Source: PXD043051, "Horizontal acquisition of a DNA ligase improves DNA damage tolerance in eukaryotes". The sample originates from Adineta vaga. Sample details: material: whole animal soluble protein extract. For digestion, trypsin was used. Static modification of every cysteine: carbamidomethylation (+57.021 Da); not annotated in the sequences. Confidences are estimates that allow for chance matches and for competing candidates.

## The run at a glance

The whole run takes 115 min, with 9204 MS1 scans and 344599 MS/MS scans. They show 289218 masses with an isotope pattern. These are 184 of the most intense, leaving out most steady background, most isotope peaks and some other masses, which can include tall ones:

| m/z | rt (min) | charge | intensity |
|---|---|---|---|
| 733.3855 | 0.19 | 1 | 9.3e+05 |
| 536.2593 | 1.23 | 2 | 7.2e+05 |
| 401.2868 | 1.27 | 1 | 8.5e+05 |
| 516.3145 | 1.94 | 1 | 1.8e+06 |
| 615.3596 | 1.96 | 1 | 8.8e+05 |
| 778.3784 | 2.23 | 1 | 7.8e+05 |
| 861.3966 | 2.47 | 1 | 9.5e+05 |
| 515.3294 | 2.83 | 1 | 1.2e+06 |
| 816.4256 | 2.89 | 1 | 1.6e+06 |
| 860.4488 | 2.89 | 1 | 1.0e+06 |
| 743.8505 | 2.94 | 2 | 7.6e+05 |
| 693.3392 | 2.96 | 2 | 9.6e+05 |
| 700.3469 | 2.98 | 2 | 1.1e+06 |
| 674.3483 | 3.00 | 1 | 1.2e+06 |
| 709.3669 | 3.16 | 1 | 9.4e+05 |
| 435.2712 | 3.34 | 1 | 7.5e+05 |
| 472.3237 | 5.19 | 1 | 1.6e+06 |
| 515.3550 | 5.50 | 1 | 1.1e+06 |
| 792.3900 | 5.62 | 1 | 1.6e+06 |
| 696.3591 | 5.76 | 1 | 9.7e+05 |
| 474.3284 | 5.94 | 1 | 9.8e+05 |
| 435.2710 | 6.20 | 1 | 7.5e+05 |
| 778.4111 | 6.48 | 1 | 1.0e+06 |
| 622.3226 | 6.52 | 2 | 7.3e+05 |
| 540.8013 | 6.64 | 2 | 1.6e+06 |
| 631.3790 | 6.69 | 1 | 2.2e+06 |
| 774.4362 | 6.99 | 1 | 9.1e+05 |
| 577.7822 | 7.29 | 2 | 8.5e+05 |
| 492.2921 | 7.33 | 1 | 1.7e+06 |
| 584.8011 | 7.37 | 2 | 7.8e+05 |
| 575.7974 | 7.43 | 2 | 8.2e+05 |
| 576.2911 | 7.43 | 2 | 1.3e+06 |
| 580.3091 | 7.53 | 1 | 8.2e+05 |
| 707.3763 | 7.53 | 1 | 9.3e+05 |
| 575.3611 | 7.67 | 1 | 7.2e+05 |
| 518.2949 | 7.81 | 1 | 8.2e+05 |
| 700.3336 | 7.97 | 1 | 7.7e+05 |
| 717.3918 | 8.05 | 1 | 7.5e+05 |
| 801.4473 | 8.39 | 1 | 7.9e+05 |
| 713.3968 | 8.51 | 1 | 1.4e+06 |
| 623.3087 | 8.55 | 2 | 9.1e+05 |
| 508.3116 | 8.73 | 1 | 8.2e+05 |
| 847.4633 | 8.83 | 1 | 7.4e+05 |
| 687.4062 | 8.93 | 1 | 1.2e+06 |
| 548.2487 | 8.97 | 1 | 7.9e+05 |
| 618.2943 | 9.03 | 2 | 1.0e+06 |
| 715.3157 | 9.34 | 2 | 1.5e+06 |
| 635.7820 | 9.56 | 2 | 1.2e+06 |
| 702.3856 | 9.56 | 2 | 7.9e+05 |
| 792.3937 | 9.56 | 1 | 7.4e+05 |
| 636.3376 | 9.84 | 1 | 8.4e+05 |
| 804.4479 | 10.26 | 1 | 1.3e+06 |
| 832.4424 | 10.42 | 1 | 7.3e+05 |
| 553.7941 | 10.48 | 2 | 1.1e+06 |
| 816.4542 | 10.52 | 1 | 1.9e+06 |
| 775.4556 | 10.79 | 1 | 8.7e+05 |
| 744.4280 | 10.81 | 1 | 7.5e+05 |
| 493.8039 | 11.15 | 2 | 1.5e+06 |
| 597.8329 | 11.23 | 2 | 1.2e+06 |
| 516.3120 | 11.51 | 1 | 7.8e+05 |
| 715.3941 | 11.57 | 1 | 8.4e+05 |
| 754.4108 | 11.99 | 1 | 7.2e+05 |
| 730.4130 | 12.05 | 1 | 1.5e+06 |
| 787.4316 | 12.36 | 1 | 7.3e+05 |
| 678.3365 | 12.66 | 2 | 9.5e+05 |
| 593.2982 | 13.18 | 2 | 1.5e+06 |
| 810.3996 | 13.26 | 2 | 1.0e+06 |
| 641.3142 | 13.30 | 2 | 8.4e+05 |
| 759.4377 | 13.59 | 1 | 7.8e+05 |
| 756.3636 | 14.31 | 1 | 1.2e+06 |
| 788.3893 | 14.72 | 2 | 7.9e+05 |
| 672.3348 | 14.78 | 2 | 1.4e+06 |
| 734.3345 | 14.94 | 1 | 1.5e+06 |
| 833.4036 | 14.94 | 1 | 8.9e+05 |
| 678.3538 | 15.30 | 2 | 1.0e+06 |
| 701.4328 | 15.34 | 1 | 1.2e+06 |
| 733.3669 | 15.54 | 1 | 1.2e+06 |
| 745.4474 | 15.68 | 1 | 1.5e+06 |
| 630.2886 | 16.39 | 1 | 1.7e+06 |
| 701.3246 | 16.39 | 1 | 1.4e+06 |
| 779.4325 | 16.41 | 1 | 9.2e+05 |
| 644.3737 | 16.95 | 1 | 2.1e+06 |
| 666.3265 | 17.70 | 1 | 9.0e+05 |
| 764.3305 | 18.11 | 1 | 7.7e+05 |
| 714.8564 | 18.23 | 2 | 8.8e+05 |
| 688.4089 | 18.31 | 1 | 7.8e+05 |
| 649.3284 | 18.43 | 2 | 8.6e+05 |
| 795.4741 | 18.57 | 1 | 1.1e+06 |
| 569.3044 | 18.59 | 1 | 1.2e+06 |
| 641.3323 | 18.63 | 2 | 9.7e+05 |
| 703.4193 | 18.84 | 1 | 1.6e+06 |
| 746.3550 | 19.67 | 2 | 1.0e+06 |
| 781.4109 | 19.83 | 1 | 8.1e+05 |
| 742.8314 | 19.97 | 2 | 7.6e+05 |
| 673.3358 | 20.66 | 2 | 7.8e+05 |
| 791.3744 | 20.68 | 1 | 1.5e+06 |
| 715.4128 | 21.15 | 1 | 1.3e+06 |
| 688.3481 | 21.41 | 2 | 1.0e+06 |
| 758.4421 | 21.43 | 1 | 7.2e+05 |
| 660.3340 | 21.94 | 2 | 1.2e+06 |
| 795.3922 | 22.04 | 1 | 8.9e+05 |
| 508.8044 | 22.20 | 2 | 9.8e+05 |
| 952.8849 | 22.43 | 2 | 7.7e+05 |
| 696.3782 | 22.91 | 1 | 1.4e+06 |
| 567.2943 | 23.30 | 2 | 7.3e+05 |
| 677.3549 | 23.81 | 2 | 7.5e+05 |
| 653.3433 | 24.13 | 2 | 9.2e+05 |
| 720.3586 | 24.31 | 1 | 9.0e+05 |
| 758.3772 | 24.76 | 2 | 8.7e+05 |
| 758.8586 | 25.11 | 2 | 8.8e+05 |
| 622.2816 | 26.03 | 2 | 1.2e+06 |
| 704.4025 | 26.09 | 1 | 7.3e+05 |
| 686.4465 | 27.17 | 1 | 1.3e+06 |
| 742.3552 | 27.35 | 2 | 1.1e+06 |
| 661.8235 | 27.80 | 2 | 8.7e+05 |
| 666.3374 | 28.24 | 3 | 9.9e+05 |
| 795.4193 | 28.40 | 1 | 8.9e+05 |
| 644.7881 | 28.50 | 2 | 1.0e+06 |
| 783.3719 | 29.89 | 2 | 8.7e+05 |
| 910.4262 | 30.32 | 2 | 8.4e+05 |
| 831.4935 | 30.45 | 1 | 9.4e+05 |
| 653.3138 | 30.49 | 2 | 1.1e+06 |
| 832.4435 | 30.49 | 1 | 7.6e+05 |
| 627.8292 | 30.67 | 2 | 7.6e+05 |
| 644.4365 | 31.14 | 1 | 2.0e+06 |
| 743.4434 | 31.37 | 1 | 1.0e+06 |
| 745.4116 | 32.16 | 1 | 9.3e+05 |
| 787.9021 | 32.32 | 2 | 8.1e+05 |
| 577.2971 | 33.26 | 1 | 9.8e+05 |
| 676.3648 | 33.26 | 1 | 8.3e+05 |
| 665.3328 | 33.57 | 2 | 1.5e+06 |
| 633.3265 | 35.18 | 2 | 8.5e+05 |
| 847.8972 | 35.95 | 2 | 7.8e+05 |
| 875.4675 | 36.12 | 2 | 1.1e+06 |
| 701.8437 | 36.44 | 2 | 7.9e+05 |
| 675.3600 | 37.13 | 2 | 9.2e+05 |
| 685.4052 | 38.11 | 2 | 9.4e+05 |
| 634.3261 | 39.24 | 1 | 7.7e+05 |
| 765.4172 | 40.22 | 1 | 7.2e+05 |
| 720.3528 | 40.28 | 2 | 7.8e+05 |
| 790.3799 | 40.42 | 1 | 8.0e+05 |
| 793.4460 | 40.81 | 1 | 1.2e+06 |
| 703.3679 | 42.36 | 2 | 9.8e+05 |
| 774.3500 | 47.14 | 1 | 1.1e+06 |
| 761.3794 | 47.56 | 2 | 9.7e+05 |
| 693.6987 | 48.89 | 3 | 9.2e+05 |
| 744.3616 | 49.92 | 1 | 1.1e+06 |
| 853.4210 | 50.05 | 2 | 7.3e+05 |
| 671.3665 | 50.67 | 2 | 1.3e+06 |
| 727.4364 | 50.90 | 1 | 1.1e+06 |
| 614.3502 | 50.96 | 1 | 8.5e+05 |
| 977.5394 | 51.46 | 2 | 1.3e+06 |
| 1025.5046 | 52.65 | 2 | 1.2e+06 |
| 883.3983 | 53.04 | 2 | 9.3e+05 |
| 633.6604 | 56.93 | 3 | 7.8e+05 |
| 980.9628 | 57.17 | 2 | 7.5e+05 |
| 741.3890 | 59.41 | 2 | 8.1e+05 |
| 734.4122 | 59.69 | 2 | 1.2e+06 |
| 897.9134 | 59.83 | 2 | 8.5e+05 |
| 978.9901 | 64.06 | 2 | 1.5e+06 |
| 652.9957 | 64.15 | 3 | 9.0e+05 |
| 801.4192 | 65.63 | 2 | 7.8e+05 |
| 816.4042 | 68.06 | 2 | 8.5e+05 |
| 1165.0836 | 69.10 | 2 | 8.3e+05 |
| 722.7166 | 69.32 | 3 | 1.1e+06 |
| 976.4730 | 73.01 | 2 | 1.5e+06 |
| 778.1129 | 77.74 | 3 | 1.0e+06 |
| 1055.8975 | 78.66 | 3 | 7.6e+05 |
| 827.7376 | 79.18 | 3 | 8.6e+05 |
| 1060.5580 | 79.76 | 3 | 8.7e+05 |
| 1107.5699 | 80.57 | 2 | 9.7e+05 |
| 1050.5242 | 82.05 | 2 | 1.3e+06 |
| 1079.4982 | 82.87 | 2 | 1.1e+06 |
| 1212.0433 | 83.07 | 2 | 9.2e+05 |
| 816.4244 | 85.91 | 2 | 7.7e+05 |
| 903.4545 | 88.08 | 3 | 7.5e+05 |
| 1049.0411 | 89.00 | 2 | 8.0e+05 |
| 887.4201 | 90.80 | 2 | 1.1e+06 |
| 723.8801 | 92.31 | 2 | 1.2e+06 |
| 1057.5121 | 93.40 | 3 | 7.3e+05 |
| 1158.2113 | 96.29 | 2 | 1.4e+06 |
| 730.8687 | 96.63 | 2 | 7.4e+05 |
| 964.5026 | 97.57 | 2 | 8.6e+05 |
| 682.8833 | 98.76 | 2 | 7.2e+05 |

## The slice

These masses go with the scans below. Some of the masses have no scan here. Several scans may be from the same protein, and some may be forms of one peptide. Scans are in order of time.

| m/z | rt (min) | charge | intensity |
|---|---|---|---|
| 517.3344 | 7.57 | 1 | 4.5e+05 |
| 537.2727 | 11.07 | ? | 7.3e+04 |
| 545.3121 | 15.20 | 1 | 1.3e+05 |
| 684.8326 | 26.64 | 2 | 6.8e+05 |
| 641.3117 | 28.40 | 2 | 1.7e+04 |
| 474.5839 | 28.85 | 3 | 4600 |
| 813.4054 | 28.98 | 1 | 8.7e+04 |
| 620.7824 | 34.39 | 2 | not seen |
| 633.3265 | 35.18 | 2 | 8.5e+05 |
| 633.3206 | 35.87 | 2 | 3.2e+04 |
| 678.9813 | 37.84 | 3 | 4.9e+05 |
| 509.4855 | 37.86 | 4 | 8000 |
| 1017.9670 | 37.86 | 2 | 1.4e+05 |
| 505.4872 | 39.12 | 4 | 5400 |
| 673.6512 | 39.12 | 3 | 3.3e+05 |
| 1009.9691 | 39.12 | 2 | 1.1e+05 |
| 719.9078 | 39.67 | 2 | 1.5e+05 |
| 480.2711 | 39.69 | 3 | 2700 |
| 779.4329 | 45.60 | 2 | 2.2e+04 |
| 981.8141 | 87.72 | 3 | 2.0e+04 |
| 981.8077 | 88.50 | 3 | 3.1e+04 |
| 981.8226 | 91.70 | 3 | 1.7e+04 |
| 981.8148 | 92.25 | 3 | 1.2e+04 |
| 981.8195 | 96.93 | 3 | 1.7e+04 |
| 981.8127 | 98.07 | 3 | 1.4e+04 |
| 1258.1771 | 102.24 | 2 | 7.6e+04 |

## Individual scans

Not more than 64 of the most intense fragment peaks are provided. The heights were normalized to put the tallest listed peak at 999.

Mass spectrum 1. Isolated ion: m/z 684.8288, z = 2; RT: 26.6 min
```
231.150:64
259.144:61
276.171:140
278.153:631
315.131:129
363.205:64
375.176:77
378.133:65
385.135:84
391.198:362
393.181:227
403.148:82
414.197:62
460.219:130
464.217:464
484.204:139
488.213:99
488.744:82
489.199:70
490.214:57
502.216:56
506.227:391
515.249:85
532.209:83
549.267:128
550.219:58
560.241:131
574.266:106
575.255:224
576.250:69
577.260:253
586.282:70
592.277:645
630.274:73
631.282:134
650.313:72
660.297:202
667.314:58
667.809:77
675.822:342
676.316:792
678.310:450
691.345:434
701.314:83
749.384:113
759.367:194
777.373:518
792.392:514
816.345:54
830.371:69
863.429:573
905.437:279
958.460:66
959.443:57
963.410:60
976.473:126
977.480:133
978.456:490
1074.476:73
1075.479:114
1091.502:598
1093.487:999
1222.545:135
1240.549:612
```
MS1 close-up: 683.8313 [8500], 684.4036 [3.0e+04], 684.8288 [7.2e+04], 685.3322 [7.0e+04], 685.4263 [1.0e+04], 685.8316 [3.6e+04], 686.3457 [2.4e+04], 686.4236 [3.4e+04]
Proposed sequence: KFDDATVQADMK
Chance of being right: 99%
Interpreted peaks: 1093.49 [y10]; 676.32 [parent-NH3++]; 592.28 [y5]; 278.15 [y2]; 1240.55 [y11]; 1091.50 [b10]; 863.43 [y8]; 777.37 [b7]; 792.39 [y7]; 978.46 [y9]; 464.22 [y4]; 678.31 [b6]; 691.35 [y6]; 506.23 [b4]; 391.20 [b3]; 675.82 [parent-H2O++]; 905.44 [b8]; 577.26 [b5]; 393.18 [y3]; 575.26 [y5-NH3]; 660.30 [b6-H2O]; 759.37 [b7-H2O]; 276.17 [b2]; 1222.55 [b11]; 977.48 [b9 iso1]; 560.24 [b5-NH3]; 315.13 [int(QAD)]; 549.27 [a5]; 976.47 [b9]; 1075.48 [y10-H2O]; 749.38 [a7]; 574.27 [y5-H2O]; 488.21 [b4-H2O]; 403.15 [int(DDAT)]; 488.74 [b9++]; 1074.48 [b10-NH3]; 650.31 [a6]; 489.20 [b4-NH3]; 958.46 [b9-H2O]; 378.13 [int(FDD)]; 363.21 [a3]; 414.20 [int(VQAD)]; 259.14 [b2-NH3]; 959.44 [b9-NH3]

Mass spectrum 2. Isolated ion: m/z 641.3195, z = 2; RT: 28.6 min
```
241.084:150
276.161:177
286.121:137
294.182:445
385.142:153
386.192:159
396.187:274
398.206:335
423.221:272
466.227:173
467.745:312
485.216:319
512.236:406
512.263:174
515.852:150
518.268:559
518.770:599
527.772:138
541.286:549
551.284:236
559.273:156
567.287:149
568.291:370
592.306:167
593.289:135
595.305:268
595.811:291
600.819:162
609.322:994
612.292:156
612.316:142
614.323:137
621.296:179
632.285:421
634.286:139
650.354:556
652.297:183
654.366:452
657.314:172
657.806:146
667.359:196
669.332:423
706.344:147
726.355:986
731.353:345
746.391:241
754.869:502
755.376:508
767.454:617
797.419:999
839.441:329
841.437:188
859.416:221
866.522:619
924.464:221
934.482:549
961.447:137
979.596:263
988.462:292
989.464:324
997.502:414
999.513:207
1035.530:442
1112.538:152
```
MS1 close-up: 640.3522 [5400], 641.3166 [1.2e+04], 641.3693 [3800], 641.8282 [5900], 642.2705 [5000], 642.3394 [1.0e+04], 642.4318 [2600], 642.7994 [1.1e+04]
Proposed sequence: M(ox)VTHFVQEFK
Chance of being right: 99%
Interpreted peaks: 797.42 [y6]; 609.32 [parent-CH4SO++]; 518.77 [y8++ iso1]; 518.27 [y8++]; 650.35 [y5]; 934.48 [y7]; 294.18 [y2]; 1035.53 [y8]; 632.29 [b5]; 568.29 [b5-CH4SO]; 731.35 [b6]; 989.46 [b8 iso1]; 485.22 [b4]; 467.75 [y7++]; 988.46 [b8]; 423.22 [y3]; 551.28 [y4]; 859.42 [b7]; 924.46 [b8-CH4SO]; 667.36 [b6-CH4SO]; 512.26 [int(HFVQ)]

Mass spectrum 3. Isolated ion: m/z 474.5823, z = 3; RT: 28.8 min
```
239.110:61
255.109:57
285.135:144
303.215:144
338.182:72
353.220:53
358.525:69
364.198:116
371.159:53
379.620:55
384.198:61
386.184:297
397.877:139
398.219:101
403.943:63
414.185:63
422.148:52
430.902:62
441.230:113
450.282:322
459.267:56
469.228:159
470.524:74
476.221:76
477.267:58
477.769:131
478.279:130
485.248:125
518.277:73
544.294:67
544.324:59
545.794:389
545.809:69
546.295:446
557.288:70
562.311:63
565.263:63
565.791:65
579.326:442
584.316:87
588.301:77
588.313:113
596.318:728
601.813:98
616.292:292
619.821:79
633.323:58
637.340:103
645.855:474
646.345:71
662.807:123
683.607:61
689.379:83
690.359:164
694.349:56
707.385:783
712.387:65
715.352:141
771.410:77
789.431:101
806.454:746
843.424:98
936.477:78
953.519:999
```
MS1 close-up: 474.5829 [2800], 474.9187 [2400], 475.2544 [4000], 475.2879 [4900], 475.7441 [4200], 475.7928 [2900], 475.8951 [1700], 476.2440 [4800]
Proposed sequence: MVTHFVQEFKR
Chance of being right: 99%
Interpreted peaks: 953.52 [y7]; 707.39 [y5]; 806.45 [y6]; 596.32 [y9++]; 645.86 [y10++]; 546.30 [y8++ iso1]; 579.33 [y4]; 545.79 [y8++]; 450.28 [y3]; 386.18 [int(THF)]; 616.29 [b5]; 690.36 [y5-NH3]; 469.23 [b4]; 303.22 [y2]; 285.14 [int(HF)]; 715.35 [b6]; 485.25 [int(VTHF)]; 364.20 [y8+++]; 441.23 [a4]; 637.34 [y10-NH3++]; 789.43 [y6-NH3]; 843.42 [b7]; 689.38 [y5-H2O]; 588.30 [a5]; 338.18 [int(VTH)]; 430.90 [y10+++]; 477.27 [y7++]

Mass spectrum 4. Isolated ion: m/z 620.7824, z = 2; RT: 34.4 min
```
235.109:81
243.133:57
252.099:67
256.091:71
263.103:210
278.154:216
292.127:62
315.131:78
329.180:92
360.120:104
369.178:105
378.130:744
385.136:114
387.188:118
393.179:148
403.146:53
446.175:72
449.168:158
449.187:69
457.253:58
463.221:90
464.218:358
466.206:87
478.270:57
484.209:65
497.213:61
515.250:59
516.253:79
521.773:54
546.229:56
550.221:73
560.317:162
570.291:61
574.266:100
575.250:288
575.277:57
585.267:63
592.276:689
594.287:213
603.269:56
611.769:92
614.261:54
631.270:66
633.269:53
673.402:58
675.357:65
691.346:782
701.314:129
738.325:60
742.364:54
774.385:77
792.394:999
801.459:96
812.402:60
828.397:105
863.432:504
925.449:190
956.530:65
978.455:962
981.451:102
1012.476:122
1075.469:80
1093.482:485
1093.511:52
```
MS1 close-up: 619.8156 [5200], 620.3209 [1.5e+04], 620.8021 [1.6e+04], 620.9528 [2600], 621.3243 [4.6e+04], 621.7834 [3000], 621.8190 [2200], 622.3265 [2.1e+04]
Against scan 1, the neutral mass is about 128.09 Da lighter. The peaks in common include that scan's y3, y4, y5, y6, y7, y8, y9 and y10. Moved by the same mass: that scan's b3 to 263.10 (b2 here), b4 to 378.13 (b3 here), b5 to 449.17 (b4 here), b6 to 550.22 (b5 here).
Proposed sequence: FDDATVQADMK
Chance of being right: 99%
Interpreted peaks: 792.39 [y7]; 978.46 [y9]; 691.35 [y6]; 378.13 [b3]; 592.28 [y5]; 863.43 [y8]; 1093.48 [y10]; 464.22 [y4]; 575.25 [y5-NH3]; 278.15 [y2]; 263.10 [b2]; 449.17 [b4]; 393.18 [y3]; 387.19 [int(DATV)]; 360.12 [b3-H2O]; 574.27 [y5-H2O]; 329.18 [int(TVQ)]; 611.77 [parent-H2O++]; 235.11 [a2]; 1075.47 [y10-H2O]; 315.13 [int(QAD)]; 774.39 [y7-H2O]; 550.22 [b5]; 631.27 [b6-H2O]; 403.15 [int(DDAT)]

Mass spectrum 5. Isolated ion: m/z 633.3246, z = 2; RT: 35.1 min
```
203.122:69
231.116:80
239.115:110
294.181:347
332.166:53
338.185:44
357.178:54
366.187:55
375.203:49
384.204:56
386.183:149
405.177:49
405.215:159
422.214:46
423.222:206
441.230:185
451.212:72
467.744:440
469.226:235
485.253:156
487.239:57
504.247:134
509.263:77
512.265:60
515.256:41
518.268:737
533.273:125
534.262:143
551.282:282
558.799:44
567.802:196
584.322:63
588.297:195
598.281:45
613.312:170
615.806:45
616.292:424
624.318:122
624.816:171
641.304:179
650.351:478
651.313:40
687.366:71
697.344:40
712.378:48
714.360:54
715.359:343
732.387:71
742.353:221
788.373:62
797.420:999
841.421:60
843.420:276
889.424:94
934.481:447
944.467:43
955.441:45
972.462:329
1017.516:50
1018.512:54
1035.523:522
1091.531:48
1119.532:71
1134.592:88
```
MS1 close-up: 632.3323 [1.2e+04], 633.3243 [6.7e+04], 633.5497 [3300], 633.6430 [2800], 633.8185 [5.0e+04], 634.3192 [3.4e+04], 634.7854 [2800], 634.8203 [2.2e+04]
Relative to scan 2, the neutral mass is about 15.99 Da lighter. Shared peaks include scan 2's y3, y4, y5, y6, y7, y7++, y8 and y8++. Moved by the same mass: scan 2's b4 to 469.23, b5 to 616.29, b6 to 715.36, b7 to 843.42, b8 to 972.46.
Proposed sequence: MVTHFVQEFK
Chance of being right: 99%
Interpreted peaks: 797.42 [y6]; 518.27 [y8++]; 1035.52 [y8]; 650.35 [y5]; 934.48 [y7]; 467.74 [y7++]; 616.29 [b5]; 294.18 [y2]; 715.36 [b6]; 972.46 [b8]; 551.28 [y4]; 843.42 [b7]; 469.23 [b4]; 423.22 [y3]; 567.80 [y9++]; 588.30 [a5]; 441.23 [a4]; 624.82 [parent-NH3++]; 405.22 [y3-H2O]; 485.25 [int(VTHF)]; 386.18 [int(THF)]; 534.26 [y4-NH3]; 504.25 [int(FVQE)]; 533.27 [y4-H2O]; 624.32 [parent-H2O++]; 239.12 [int(TH)]; 1134.59 [y9]; 231.12 [b2]; 509.26 [y8-H2O++]; 451.21 [b4-H2O]; 687.37 [a6]; 1119.53 [b9]; 203.12 [a2]; 512.27 [int(HFVQ)]; 384.20 [int(HFV)]; 1018.51 [y8-NH3]; 357.18 [int(VQE)]; 332.17 [b3]; 1017.52 [y8-H2O]; 375.20 [int(FVQ)]; 405.18 [int(QEF)]; 1091.53 [a9]; 422.21 [b7++]; 598.28 [b5-H2O]; 955.44 [b8-NH3]; 338.19 [int(VTH)]; 558.80 [y9-H2O++]; 944.47 [a8]; 697.34 [b6-H2O]

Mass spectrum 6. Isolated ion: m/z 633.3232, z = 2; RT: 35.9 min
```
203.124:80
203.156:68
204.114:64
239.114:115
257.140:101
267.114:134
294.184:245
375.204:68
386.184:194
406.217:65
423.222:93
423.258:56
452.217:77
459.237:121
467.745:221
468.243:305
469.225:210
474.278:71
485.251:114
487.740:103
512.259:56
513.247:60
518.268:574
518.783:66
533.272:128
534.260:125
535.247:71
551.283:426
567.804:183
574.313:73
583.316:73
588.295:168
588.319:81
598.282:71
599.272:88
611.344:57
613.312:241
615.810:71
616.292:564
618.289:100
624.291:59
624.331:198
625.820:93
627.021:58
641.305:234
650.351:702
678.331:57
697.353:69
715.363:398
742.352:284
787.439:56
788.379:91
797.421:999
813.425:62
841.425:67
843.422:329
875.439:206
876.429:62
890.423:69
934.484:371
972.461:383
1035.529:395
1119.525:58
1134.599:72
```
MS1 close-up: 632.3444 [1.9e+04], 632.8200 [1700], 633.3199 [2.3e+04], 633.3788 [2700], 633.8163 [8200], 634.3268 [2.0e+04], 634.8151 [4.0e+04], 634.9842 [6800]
Same precursor as scan 5. Shared peaks include scan 5's y5, y6, y7, y7++, y8, y8++, y9 and y9++.
Proposed sequence: MVTHFVQEFK
Chance of being right: 99%
Interpreted peaks: 797.42 [y6]; 650.35 [y5]; 518.27 [y8++]; 616.29 [b5]; 551.28 [y4]; 715.36 [b6]; 1035.53 [y8]; 972.46 [b8]; 934.48 [y7]; 843.42 [b7]; 294.18 [y2]; 467.75 [y7++]; 469.23 [b4]; 386.18 [int(THF)]; 567.80 [y9++]; 588.30 [a5]; 533.27 [y4-H2O]; 534.26 [y4-NH3]; 459.24 [y7-NH3++]; 239.11 [int(TH)]; 485.25 [int(VTHF)]; 423.22 [y3]; 203.12 [a2]; 1134.60 [y9]; 598.28 [b5-H2O]; 697.35 [b6-H2O]; 375.20 [int(FVQ)]; 1119.53 [b9]

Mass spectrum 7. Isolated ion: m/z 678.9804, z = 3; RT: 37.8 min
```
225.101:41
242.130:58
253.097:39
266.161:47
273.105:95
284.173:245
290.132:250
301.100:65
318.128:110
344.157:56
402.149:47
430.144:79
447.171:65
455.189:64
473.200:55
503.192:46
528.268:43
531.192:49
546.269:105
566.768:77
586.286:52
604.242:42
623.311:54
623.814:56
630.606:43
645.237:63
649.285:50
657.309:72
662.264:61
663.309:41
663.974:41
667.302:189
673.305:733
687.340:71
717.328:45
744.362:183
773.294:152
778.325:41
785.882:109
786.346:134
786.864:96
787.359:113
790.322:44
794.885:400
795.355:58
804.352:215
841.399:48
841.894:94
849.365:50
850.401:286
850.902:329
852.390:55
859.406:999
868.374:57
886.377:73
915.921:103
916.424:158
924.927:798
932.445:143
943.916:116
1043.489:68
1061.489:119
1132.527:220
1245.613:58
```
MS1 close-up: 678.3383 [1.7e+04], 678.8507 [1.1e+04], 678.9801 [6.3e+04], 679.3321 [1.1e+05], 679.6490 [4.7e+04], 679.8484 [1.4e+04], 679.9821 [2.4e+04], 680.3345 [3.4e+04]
Proposed sequence: WMETNQLAEKDEFEHK
Chance of being right: 99%
Interpreted peaks: 859.41 [y14++]; 924.93 [y15++]; 673.31 [parent-NH3+++]; 794.89 [y13++]; 850.90 [y14-H2O++ iso1]; 850.40 [y14-H2O++]; 290.13 [a2]; 284.17 [y2]; 1132.53 [y9]; 804.35 [y6]; 744.36 [y12++]; 916.42 [y15-H2O++ iso1]; 773.29 [b6-NH3]; 932.45 [y7]; 786.35 [y6-H2O]; 1061.49 [y8]; 318.13 [b2]; 785.88 [y13-H2O++]; 915.92 [y15-H2O++]; 566.77 [y9++]; 886.38 [b7-NH3]; 687.34 [y11++]; 1043.49 [y8-H2O]; 447.17 [b3]; 645.24 [b5-NH3]; 662.26 [b5]; 1245.61 [y10]; 623.81 [y10++ iso1]; 344.16 [int(TNQ)]; 473.20 [int(ETNQ)]; 623.31 [y10++]; 266.16 [y2-H2O]; 790.32 [b6]

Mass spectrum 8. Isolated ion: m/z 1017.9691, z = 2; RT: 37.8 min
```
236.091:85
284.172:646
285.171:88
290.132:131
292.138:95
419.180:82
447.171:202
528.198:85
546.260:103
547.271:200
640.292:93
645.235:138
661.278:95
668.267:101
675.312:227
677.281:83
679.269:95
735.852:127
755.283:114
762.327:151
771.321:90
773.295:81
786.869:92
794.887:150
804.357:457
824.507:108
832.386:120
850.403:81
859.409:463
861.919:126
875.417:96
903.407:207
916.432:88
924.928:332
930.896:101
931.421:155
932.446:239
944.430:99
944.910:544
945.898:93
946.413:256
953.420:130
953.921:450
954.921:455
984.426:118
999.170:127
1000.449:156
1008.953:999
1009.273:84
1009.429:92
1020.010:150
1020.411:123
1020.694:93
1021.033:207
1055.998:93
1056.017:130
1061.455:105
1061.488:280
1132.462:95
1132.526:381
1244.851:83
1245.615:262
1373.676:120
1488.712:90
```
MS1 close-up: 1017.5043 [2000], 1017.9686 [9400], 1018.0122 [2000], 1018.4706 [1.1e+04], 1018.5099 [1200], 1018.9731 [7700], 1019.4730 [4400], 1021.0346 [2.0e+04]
Same neutral mass as scan 7, in a different charge state and at about the same time. The peaks in common include that scan's y6, y7, y8, y9, y10, y13++, y14++ and y15++.
Proposed sequence: WMETNQLAEKDEFEHK
Chance of being right: 99%
Interpreted peaks: 1008.95 [parent-H2O++]; 284.17 [y2]; 944.91 [b15++]; 859.41 [y14++]; 804.36 [y6]; 1132.53 [y9]; 924.93 [y15++]; 1061.49 [y8]; 1245.62 [y10]; 932.45 [y7]; 903.41 [b7]; 447.17 [b3]; 794.89 [y13++]; 645.24 [b5-NH3]; 290.13 [a2]; 735.85 [y12-NH3++]; 1373.68 [y11]; 419.18 [a3]; 773.30 [b6-NH3]; 850.40 [y14-H2O++]

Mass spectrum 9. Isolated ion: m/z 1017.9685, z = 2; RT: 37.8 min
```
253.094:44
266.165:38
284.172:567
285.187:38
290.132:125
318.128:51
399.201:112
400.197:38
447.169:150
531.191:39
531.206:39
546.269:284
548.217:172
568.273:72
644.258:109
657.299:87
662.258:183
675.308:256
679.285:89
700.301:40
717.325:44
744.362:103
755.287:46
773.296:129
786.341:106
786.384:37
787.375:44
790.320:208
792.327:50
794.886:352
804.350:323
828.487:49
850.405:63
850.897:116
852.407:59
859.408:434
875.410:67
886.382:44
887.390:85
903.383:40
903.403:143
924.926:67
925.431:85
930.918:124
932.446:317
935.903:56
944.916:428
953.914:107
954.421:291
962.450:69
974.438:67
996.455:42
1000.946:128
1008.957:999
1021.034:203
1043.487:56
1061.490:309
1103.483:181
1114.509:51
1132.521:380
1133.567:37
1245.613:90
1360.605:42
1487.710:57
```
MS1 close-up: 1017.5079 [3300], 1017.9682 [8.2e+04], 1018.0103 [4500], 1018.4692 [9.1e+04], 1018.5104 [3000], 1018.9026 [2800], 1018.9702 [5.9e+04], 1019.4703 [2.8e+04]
Same precursor as scan 8 and at about the same time. Shared peaks include that scan's y6, y7, y8, y9, y10, y13++, y14++ and y15++.
Proposed sequence: WMETNQLAEKDEFEHK
Chance of being right: 98%
Interpreted peaks: 1008.96 [parent-H2O++]; 284.17 [y2]; 859.41 [y14++]; 944.92 [b15++]; 1132.52 [y9]; 794.89 [y13++]; 804.35 [y6]; 932.45 [y7]; 1061.49 [y8]; 790.32 [b6]; 662.26 [b5]; 1103.48 [b9]; 548.22 [b4]; 447.17 [b3]; 903.40 [b7]; 773.30 [b6-NH3]; 290.13 [a2]; 850.90 [y14-NH3++]; 786.34 [y6-H2O]; 744.36 [y12++]; 1245.61 [y10]; 925.43 [y15++ iso1]; 875.41 [a7]; 974.44 [b8]; 924.93 [y15++]; 850.41 [y14-H2O++]; 1487.71 [y12]; 935.90 [b15-H2O++]; 1043.49 [y8-H2O]; 318.13 [b2]; 1114.51 [y9-H2O]; 886.38 [b7-NH3]

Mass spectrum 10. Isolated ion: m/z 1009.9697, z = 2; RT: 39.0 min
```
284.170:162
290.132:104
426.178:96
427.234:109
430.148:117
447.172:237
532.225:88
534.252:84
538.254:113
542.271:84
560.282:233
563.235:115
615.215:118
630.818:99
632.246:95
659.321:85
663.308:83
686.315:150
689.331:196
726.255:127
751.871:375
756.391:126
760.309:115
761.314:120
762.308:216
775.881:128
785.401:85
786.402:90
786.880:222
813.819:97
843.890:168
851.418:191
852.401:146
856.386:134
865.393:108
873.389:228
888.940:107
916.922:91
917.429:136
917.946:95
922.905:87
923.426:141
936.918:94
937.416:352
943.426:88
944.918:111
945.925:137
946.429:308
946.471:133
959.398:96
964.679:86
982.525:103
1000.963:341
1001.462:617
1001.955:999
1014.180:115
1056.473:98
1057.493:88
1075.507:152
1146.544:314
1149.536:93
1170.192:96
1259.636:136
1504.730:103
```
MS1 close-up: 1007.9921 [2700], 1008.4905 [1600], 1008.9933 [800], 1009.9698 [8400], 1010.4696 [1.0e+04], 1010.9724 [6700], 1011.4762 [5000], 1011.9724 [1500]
Proposed sequence: WMEANQLAEKEEFEHK
Chance of being right: 99%
Interpreted peaks: 1001.96 [parent-NH3++ iso1]; 1001.46 [parent-NH3++]; 1000.96 [parent-H2O++]; 1146.54 [y9]; 447.17 [b3]; 560.28 [y4]; 873.39 [b7]; 786.88 [y13++]; 689.33 [y5]; 851.42 [y14++]; 284.17 [y2]; 1075.51 [y8]; 917.43 [y15++ iso1]; 1259.64 [y10]; 946.47 [y7]; 615.22 [b5-NH3]; 760.31 [b6]; 538.25 [y8++]; 427.23 [int(ANQL)]; 290.13 [a2]; 632.25 [b5]; 936.92 [b15++]; 916.92 [y15++]; 1057.49 [y8-H2O]; 542.27 [y4-H2O]

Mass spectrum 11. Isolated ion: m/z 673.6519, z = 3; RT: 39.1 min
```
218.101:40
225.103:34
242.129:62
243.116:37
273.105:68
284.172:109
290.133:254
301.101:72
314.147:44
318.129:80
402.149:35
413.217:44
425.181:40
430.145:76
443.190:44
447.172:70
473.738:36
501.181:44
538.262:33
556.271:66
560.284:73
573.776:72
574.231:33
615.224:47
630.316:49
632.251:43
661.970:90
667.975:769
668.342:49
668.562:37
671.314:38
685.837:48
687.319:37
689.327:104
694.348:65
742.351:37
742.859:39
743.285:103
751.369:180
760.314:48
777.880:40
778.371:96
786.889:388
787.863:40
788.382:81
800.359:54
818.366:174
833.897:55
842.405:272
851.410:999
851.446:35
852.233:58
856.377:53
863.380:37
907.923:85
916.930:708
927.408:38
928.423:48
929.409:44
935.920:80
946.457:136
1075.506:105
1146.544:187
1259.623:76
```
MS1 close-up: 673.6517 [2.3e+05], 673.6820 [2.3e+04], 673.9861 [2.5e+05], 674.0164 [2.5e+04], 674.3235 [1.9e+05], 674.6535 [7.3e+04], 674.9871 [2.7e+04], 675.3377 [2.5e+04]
Same neutral mass as scan 10, in a different charge state and at about the same time. Recurring here: scan 10's y7, y8, y8++, y9, y10, y13++, y14++ and y15++.
Proposed sequence: WMEANQLAEKEEFEHK
Chance of being right: 99%
Interpreted peaks: 851.41 [y14++]; 667.98 [parent-NH3+++]; 916.93 [y15++]; 786.89 [y13++]; 842.41 [y14-H2O++]; 290.13 [a2]; 1146.54 [y9]; 751.37 [y12++]; 818.37 [y6]; 946.46 [y7]; 284.17 [y2]; 1075.51 [y8]; 689.33 [y5]; 743.29 [b6-NH3]; 778.37 [y13-NH3++]; 907.92 [y15-H2O++]; 318.13 [b2]; 1259.62 [y10]; 560.28 [y4]; 573.78 [y9++]; 447.17 [b3]; 694.35 [y11++]; 800.36 [y6-H2O]; 630.32 [y10++]; 760.31 [b6]; 685.84 [y11-NH3++]; 615.22 [b5-NH3]; 413.22 [y3]; 443.19 [int(EANQ)]; 314.15 [int(ANQ)]; 632.25 [b5]; 777.88 [y13-H2O++]; 742.86 [y12-NH3++]; 671.31 [y5-H2O]; 927.41 [b8-NH3]; 473.74 [y7++]; 538.26 [y8++]

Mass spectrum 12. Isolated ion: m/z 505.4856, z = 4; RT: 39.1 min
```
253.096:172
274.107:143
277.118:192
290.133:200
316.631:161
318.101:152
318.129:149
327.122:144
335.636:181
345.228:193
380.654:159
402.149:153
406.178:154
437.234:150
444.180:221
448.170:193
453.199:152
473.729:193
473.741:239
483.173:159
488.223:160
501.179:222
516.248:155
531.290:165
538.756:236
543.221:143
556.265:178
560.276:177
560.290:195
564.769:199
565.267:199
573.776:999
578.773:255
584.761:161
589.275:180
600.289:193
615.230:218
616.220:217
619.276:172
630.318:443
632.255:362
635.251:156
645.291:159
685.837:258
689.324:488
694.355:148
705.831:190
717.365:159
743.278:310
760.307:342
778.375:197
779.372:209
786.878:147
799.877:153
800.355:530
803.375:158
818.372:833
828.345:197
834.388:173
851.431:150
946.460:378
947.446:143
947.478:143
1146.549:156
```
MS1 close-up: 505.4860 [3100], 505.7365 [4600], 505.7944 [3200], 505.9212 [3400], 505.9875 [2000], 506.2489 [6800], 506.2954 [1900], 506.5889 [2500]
Same neutral mass as scan 10, in a different charge state and at about the same time. Shared peaks include that scan's b5, b6, y4, y5, y7, y9 and y13++.
Proposed sequence: WMEANQLAEKEEFEHK
Chance of being right: 99%
Interpreted peaks: 573.78 [y9++]; 818.37 [y6]; 800.36 [y6-H2O]; 689.32 [y5]; 630.32 [y10++]; 946.46 [y7]; 632.26 [b5]; 760.31 [b6]; 743.28 [b6-NH3]; 685.84 [y11-NH3++]; 615.23 [b5-NH3]; 290.13 [a2]; 564.77 [y9-H2O++]; 565.27 [y9-NH3++]; 778.38 [y13-NH3++]; 473.73 [y7++]; 277.12 [int(EF)]; 560.28 [y4]; 1146.55 [y9]; 318.13 [b2]; 694.36 [y11++]; 786.88 [y13++]; 543.22 [int(EFEH)]

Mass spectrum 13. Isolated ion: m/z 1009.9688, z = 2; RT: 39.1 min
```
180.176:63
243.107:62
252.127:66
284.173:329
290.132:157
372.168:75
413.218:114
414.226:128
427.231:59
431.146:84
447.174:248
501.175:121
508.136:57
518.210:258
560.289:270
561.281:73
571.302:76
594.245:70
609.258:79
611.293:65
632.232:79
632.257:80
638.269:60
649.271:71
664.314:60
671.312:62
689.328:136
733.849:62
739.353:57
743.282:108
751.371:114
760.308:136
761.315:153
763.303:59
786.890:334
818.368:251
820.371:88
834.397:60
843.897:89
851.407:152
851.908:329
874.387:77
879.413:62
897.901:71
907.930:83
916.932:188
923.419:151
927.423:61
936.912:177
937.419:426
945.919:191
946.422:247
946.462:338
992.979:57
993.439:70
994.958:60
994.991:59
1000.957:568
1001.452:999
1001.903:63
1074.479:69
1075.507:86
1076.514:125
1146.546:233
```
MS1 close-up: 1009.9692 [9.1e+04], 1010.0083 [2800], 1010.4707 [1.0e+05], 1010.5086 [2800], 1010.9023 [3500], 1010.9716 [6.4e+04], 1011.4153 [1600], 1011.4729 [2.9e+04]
Same precursor as scan 10 and at about the same time. Shared peaks include that scan's y4, y5, y7, y8, y9, y13++, y14++ and y15++.
Proposed sequence: WMEANQLAEKEEFEHK
Chance of being right: 99%
Interpreted peaks: 1001.45 [parent-NH3++]; 1000.96 [parent-H2O++]; 946.46 [y7]; 786.89 [y13++]; 284.17 [y2]; 560.29 [y4]; 518.21 [b4]; 818.37 [y6]; 447.17 [b3]; 1146.55 [y9]; 916.93 [y15++]; 936.91 [b15++]; 290.13 [a2]; 851.41 [y14++]; 689.33 [y5]; 760.31 [b6]; 413.22 [y3]; 751.37 [y12++]; 743.28 [b6-NH3]; 1075.51 [y8]; 907.93 [y15-H2O++]; 632.26 [b5]; 671.31 [y5-H2O]; 427.23 [int(ANQL)]

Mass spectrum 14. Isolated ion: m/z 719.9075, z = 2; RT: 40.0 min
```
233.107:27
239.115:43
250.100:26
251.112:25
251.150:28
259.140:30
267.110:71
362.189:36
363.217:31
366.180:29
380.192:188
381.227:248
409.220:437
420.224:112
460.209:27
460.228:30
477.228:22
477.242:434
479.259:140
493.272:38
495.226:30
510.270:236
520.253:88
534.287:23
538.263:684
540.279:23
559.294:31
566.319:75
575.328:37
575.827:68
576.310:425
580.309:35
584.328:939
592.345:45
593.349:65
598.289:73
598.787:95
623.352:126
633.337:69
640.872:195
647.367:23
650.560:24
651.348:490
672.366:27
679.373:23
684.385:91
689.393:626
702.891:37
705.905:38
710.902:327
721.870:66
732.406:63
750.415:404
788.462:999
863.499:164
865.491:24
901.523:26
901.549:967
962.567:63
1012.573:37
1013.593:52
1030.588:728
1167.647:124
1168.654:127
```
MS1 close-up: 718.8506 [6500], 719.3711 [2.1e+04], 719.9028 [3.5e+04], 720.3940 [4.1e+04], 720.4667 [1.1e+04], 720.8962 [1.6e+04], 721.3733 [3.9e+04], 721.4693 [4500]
Proposed sequence: ASIHEIVLVGGSTR
Chance of being right: 99%
Interpreted peaks: 788.46 [y8]; 901.55 [y9]; 584.33 [y11++]; 1030.59 [y10]; 538.26 [b5]; 689.39 [y7]; 651.35 [b6]; 409.22 [b4]; 477.24 [y5]; 576.31 [y6]; 750.42 [b7]; 710.90 [parent-H2O++]; 381.23 [a4]; 510.27 [a5]; 640.87 [y12++]; 380.19 [int(IHE)]; 863.50 [b8]; 479.26 [int(HEIV)]; 1168.65 [y11 iso1]; 623.35 [a6]; 1167.65 [y11]; 420.22 [y4]; 684.39 [y13++]; 520.25 [b5-H2O]; 267.11 [int(HE)]; 633.34 [b6-H2O]; 962.57 [b9]; 732.41 [b7-H2O]; 239.12 [int(HE-CO)]; 1012.57 [y10-H2O]; 575.33 [y11-H2O++]; 259.14 [y2-NH3]; 251.15 [int(IH)]; 672.37 [y7-NH3]

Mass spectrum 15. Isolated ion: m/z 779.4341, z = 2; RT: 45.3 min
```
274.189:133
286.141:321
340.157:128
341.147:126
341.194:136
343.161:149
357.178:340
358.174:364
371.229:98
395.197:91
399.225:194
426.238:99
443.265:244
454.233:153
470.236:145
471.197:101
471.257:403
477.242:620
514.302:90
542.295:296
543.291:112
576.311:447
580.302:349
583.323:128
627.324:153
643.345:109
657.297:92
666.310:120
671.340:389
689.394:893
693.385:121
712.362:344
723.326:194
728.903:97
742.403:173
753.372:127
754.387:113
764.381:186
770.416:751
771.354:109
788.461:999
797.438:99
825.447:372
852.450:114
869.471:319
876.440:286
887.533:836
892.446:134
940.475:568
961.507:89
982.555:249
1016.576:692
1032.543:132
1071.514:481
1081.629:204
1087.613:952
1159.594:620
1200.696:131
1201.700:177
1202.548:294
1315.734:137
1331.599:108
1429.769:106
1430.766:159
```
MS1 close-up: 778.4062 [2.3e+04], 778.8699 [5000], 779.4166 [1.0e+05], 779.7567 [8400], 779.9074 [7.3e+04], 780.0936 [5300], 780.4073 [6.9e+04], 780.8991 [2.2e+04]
Proposed sequence: KNDIAEVVLVGGSTR
Chance of being right: 99%
Interpreted peaks: 788.46 [y8]; 1087.61 [y11]; 689.39 [y7]; 887.53 [y9]; 1016.58 [y10]; 477.24 [y5]; 576.31 [y6]; 471.26 [b4]; 671.34 [b6]; 358.17 [b3]; 869.47 [b8]; 542.30 [b5]; 982.56 [b9]; 443.27 [a4]; 1081.63 [b10]; 399.23 [int(AEVV)]; 1201.70 [y12 iso1]; 1430.77 [y14 iso1]; 454.23 [b4-NH3]; 343.16 [int(NDI)]; 1315.73 [y13]; 1200.70 [y12]; 341.15 [b3-NH3]; 852.45 [b8-NH3]; 643.35 [a6]; 1429.77 [y14]; 426.24 [b8-H2O++]; 514.30 [a5]
Apparently also in the isolation window: LNEMMDIEIEHGK/2 at m/z 779.87, with 341.19 [y3]; 357.18 [b3]; 470.24 [y4]; 583.32 [y5]; 712.36 [y6]; 825.45 [y7]; 940.48 [y8]; 1071.51 [y9]; 1331.60 [y11]

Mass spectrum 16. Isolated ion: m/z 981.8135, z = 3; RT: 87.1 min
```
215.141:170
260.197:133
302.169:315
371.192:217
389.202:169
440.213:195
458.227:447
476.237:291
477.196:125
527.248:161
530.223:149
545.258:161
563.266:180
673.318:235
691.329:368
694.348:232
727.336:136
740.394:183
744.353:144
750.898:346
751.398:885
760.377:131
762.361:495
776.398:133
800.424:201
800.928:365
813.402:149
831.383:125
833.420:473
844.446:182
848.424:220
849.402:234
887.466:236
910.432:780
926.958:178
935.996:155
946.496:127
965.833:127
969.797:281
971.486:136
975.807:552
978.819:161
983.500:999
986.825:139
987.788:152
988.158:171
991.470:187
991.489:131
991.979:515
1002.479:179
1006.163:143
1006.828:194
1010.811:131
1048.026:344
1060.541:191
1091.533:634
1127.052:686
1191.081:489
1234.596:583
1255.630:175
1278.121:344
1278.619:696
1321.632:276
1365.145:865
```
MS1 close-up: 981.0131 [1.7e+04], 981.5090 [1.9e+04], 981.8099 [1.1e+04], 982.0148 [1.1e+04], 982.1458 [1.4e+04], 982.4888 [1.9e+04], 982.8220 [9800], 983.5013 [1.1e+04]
Proposed sequence: none found

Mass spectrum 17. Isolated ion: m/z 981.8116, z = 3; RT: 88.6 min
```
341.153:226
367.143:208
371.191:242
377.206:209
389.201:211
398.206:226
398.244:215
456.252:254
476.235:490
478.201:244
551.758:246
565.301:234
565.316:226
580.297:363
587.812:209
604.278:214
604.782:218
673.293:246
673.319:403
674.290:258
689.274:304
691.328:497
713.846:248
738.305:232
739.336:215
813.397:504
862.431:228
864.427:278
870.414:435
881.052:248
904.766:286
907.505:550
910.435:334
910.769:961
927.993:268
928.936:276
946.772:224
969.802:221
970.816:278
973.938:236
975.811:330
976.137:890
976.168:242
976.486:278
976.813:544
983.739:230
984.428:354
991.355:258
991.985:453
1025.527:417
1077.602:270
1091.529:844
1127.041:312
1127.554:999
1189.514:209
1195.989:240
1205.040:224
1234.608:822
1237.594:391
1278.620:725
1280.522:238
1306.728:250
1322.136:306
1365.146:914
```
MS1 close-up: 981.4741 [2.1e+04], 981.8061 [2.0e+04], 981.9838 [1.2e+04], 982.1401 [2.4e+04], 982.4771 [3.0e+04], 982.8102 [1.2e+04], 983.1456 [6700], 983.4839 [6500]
Proposed sequence: TLSSSSQASIEIDSLHEGVDFYSTITR
Chance of being right: 15%
Alternative assignments: TLSSSSQASIEIDSLHEGIDFYSTVTR (confidence 15%)
Interpreted peaks (first sequence): 910.77 [y25+++ iso1]; 1365.15 [y25++]; 976.14 [parent-NH3+++]; 1091.53 [b11]; 1234.61 [y22++]; 691.33 [b7]; 476.24 [b5]; 870.41 [y15++]; 673.32 [b7-H2O]; 910.44 [y25+++]; 975.81 [parent-H2O+++]; 1127.04 [y20++]; 674.29 [b7-NH3]; 371.19 [b4-H2O]; 389.20 [b4]

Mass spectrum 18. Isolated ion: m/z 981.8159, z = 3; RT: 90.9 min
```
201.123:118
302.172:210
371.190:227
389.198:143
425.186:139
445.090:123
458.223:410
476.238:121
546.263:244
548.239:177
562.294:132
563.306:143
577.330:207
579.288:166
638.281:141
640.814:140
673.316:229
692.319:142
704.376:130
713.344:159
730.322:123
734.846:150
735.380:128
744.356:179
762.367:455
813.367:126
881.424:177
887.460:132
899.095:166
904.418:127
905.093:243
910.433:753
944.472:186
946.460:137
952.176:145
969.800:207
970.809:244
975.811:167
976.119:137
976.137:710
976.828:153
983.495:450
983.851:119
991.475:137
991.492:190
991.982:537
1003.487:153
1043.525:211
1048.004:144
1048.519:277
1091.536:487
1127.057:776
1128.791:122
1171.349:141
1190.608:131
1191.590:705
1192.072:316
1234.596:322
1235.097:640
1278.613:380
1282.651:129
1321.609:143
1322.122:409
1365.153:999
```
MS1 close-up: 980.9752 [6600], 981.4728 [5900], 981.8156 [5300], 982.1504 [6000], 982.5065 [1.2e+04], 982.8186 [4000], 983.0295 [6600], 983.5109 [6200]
Proposed sequence: TLSSSSQASIEIDSLHEGVDFYSTITR
Chance of being right: 85%
Interpreted peaks: 1365.15 [y25++]; 1127.06 [y20++]; 910.43 [y25+++]; 976.14 [parent-NH3+++]; 1235.10 [y22++ iso1]; 1091.54 [b11]; 762.37 [b8]; 458.22 [b5-H2O]; 1234.60 [y22++]; 673.32 [b7-H2O]; 371.19 [b4-H2O]; 302.17 [b3]; 577.33 [y5]; 944.47 [b10-H2O]; 744.36 [b8-H2O]; 881.42 [y24+++]; 975.81 [parent-H2O+++]; 1048.00 [y18++]; 389.20 [b4]; 1321.61 [y24++]; 991.48 [y17++]; 887.46 [y7]; 476.24 [b5]

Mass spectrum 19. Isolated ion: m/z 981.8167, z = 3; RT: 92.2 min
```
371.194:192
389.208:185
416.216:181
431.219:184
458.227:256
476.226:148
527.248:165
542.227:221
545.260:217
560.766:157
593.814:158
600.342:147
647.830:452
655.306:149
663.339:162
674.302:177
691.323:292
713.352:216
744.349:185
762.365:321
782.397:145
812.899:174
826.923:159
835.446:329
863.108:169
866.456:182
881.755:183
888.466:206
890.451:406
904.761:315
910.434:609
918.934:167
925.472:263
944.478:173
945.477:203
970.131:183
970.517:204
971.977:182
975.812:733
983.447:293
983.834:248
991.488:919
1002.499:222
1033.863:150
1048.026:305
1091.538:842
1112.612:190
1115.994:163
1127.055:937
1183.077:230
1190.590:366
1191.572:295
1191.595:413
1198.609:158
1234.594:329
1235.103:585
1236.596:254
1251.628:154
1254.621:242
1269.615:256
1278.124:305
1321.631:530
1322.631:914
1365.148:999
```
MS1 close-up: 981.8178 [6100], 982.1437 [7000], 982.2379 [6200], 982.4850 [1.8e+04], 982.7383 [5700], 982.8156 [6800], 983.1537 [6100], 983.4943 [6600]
Proposed sequence: no reliable match

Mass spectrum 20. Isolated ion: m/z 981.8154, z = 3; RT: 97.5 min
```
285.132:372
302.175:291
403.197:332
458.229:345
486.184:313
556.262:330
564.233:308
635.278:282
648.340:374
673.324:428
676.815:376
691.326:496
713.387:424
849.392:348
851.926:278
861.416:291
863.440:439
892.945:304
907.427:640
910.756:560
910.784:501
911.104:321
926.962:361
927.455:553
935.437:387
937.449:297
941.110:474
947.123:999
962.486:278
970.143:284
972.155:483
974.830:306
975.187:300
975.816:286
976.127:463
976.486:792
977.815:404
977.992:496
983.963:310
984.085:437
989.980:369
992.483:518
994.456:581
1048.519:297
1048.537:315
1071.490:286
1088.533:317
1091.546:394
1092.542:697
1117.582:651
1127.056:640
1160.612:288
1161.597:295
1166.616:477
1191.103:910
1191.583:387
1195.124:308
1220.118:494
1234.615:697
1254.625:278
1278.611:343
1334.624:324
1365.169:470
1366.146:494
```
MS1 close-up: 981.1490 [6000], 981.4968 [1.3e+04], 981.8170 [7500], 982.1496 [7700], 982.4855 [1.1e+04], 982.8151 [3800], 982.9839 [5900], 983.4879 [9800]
Proposed sequence: TLSSSSQASIEIDSLHEGVDFYSTITR
Chance of being right: 40%
Alternative assignments: TLSSSSQASIEIDSLHEGIDFYSTVTR (confidence 40%)
Interpreted peaks (first sequence): 1191.10 [y21++]; 1234.62 [y22++]; 1127.06 [y20++]; 927.46 [y16++ iso1]; 691.33 [b7]; 1365.17 [y25++]; 976.13 [parent-NH3+++]; 673.32 [b7-H2O]; 1091.55 [y19++]; 926.96 [y16++]; 849.39 [b9]; 458.23 [b5-H2O]; 1334.62 [b25++]; 302.18 [b3]; 861.42 [y15-H2O++]; 975.82 [parent-H2O+++]; 962.49 [b10]

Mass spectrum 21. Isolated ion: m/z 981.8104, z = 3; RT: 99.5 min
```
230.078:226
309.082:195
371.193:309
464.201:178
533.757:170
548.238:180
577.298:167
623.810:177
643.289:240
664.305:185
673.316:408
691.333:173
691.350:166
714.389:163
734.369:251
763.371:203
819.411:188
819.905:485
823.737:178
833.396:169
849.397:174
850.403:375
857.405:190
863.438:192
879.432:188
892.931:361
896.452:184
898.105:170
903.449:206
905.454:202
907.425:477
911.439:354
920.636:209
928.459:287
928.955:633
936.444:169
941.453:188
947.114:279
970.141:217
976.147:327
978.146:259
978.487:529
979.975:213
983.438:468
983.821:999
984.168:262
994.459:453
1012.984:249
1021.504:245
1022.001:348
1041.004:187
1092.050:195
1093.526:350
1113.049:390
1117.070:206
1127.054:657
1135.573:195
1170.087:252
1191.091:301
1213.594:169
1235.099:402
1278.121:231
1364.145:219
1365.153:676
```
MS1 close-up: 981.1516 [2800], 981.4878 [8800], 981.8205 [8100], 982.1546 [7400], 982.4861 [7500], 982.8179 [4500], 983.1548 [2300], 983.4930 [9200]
Proposed sequence: unknown

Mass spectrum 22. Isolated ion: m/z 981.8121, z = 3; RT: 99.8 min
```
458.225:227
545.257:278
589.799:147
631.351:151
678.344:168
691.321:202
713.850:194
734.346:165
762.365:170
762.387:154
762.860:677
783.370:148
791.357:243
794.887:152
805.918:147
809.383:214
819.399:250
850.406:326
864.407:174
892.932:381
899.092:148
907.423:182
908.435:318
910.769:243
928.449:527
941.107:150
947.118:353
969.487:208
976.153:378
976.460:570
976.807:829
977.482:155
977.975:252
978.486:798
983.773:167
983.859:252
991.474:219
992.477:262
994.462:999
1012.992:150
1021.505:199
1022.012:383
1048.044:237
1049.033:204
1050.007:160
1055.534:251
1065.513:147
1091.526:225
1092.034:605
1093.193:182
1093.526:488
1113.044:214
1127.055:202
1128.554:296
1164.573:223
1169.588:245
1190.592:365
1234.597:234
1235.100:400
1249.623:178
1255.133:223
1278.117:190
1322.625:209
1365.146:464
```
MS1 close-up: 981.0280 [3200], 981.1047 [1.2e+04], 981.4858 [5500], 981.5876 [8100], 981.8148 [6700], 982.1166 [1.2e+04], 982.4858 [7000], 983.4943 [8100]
Proposed sequence: none found

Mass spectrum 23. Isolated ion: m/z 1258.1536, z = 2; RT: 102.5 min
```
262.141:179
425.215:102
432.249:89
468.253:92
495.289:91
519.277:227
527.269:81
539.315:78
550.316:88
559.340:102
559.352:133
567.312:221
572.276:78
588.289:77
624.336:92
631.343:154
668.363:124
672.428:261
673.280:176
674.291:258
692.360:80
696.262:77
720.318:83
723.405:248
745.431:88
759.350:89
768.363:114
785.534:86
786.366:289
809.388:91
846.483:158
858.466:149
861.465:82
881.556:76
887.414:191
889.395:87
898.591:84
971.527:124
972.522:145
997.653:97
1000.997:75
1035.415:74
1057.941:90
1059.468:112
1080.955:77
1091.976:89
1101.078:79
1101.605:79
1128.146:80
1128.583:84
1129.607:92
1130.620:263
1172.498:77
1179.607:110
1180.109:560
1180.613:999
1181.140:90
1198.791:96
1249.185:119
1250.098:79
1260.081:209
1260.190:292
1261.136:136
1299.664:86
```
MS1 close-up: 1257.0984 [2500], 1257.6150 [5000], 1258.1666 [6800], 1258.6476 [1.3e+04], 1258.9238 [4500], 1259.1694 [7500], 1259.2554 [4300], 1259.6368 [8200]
Proposed sequence: GVPQIEVTFDIDAN(deam)GILNVSAVDK
Chance of being right: 70%
Alternative assignments: GVPQIEVTFDIDANGILN(deam)VSAVDK (confidence 15%)
Interpreted peaks (first sequence): 1180.61 [y22++ iso1]; 1180.11 [y22++]; 1130.62 [y11]; 723.41 [b7]; 519.28 [y5]; 567.31 [int(PQIEV)]; 262.14 [y2]; 972.52 [b9 iso1]; 668.36 [int(PQIEVT)]; 971.53 [b9]; 624.34 [b6]; 495.29 [b5]; 432.25 [y4]; 1299.66 [y13-NH3]

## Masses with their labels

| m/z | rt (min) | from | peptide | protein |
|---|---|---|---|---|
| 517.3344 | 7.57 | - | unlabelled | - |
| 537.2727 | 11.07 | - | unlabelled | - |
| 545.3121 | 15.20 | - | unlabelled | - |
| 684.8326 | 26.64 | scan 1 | KFDDATVQADMK | a variant or close relative of Heat shock protein 70 (A0A815IB00) |
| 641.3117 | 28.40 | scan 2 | M(ox)VTHFVQEFK | a variant or close relative of Heat shock protein 70 (A0A815IB00) |
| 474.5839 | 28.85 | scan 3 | MVTHFVQEFKR | a variant or close relative of Heat shock protein 70 (A0A815IB00) |
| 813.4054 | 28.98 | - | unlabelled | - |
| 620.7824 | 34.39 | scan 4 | FDDATVQADMK | a variant or close relative of Heat shock protein 70 (A0A815IB00) |
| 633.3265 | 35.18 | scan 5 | MVTHFVQEFK | a variant or close relative of Heat shock protein 70 (A0A815IB00) |
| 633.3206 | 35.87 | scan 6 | MVTHFVQEFK | a variant or close relative of Heat shock protein 70 (A0A815IB00) |
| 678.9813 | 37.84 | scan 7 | WMETNQLAEKDEFEHK | a variant or close relative of Heat shock protein 70 (A0A815IB00) |
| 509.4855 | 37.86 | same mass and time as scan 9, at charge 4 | WMETNQLAEKDEFEHK | a variant or close relative of Heat shock protein 70 (A0A815IB00) |
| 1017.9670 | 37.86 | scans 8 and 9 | WMETNQLAEKDEFEHK | a variant or close relative of Heat shock protein 70 (A0A815IB00) |
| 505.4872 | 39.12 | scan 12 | WMEANQLAEKEEFEHK | a variant or close relative of Heat shock protein 70 (A0A815IB00) |
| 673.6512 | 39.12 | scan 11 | WMEANQLAEKEEFEHK | a variant or close relative of Heat shock protein 70 (A0A815IB00) |
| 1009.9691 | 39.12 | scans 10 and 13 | WMEANQLAEKEEFEHK | a variant or close relative of Heat shock protein 70 (A0A815IB00) |
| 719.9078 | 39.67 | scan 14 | ASIHEIVLVGGSTR | a variant or close relative of Heat shock protein 70 (A0A815IB00) |
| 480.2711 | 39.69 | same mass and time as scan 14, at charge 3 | ASIHEIVLVGGSTR | a variant or close relative of Heat shock protein 70 (A0A815IB00) |
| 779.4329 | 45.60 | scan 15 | KNDIAEVVLVGGSTR | a variant or close relative of Heat shock protein 70 (A0A815IB00) |
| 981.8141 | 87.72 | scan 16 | unlabelled | - |
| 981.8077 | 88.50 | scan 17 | TLSSSSQASIEIDSLHEGVDFYSTITR (only a guess) | Heat shock protein 70 (A0A815IB00), if the peptide is right |
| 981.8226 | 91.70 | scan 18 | TLSSSSQASIEIDSLHEGVDFYSTITR | Heat shock protein 70 (A0A815IB00) |
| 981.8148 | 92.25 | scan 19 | unlabelled | - |
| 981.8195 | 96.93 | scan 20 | TLSSSSQASIEIDSLHEGVDFYSTITR (only a guess) | Heat shock protein 70 (A0A815IB00), if the peptide is right |
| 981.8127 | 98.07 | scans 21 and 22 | unlabelled | - |
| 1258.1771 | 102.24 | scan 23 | GVPQIEVTFDIDAN(deam)GILNVSAVDK (site uncertain) | a variant or close relative of Heat shock protein 70 (A0A815IB00) |

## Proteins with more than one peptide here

- Scans 1, 2, 3, 4, 5, 6, 7, 8, 9, 10, 11, 12, 13, 14, 15, 18 and 23: 10 peptides of Heat shock protein 70 (XAT740_LOCUS32156, A0A815IB00, Adineta ricciae) or of its close relatives. Scans 17 and 20 may belong here too.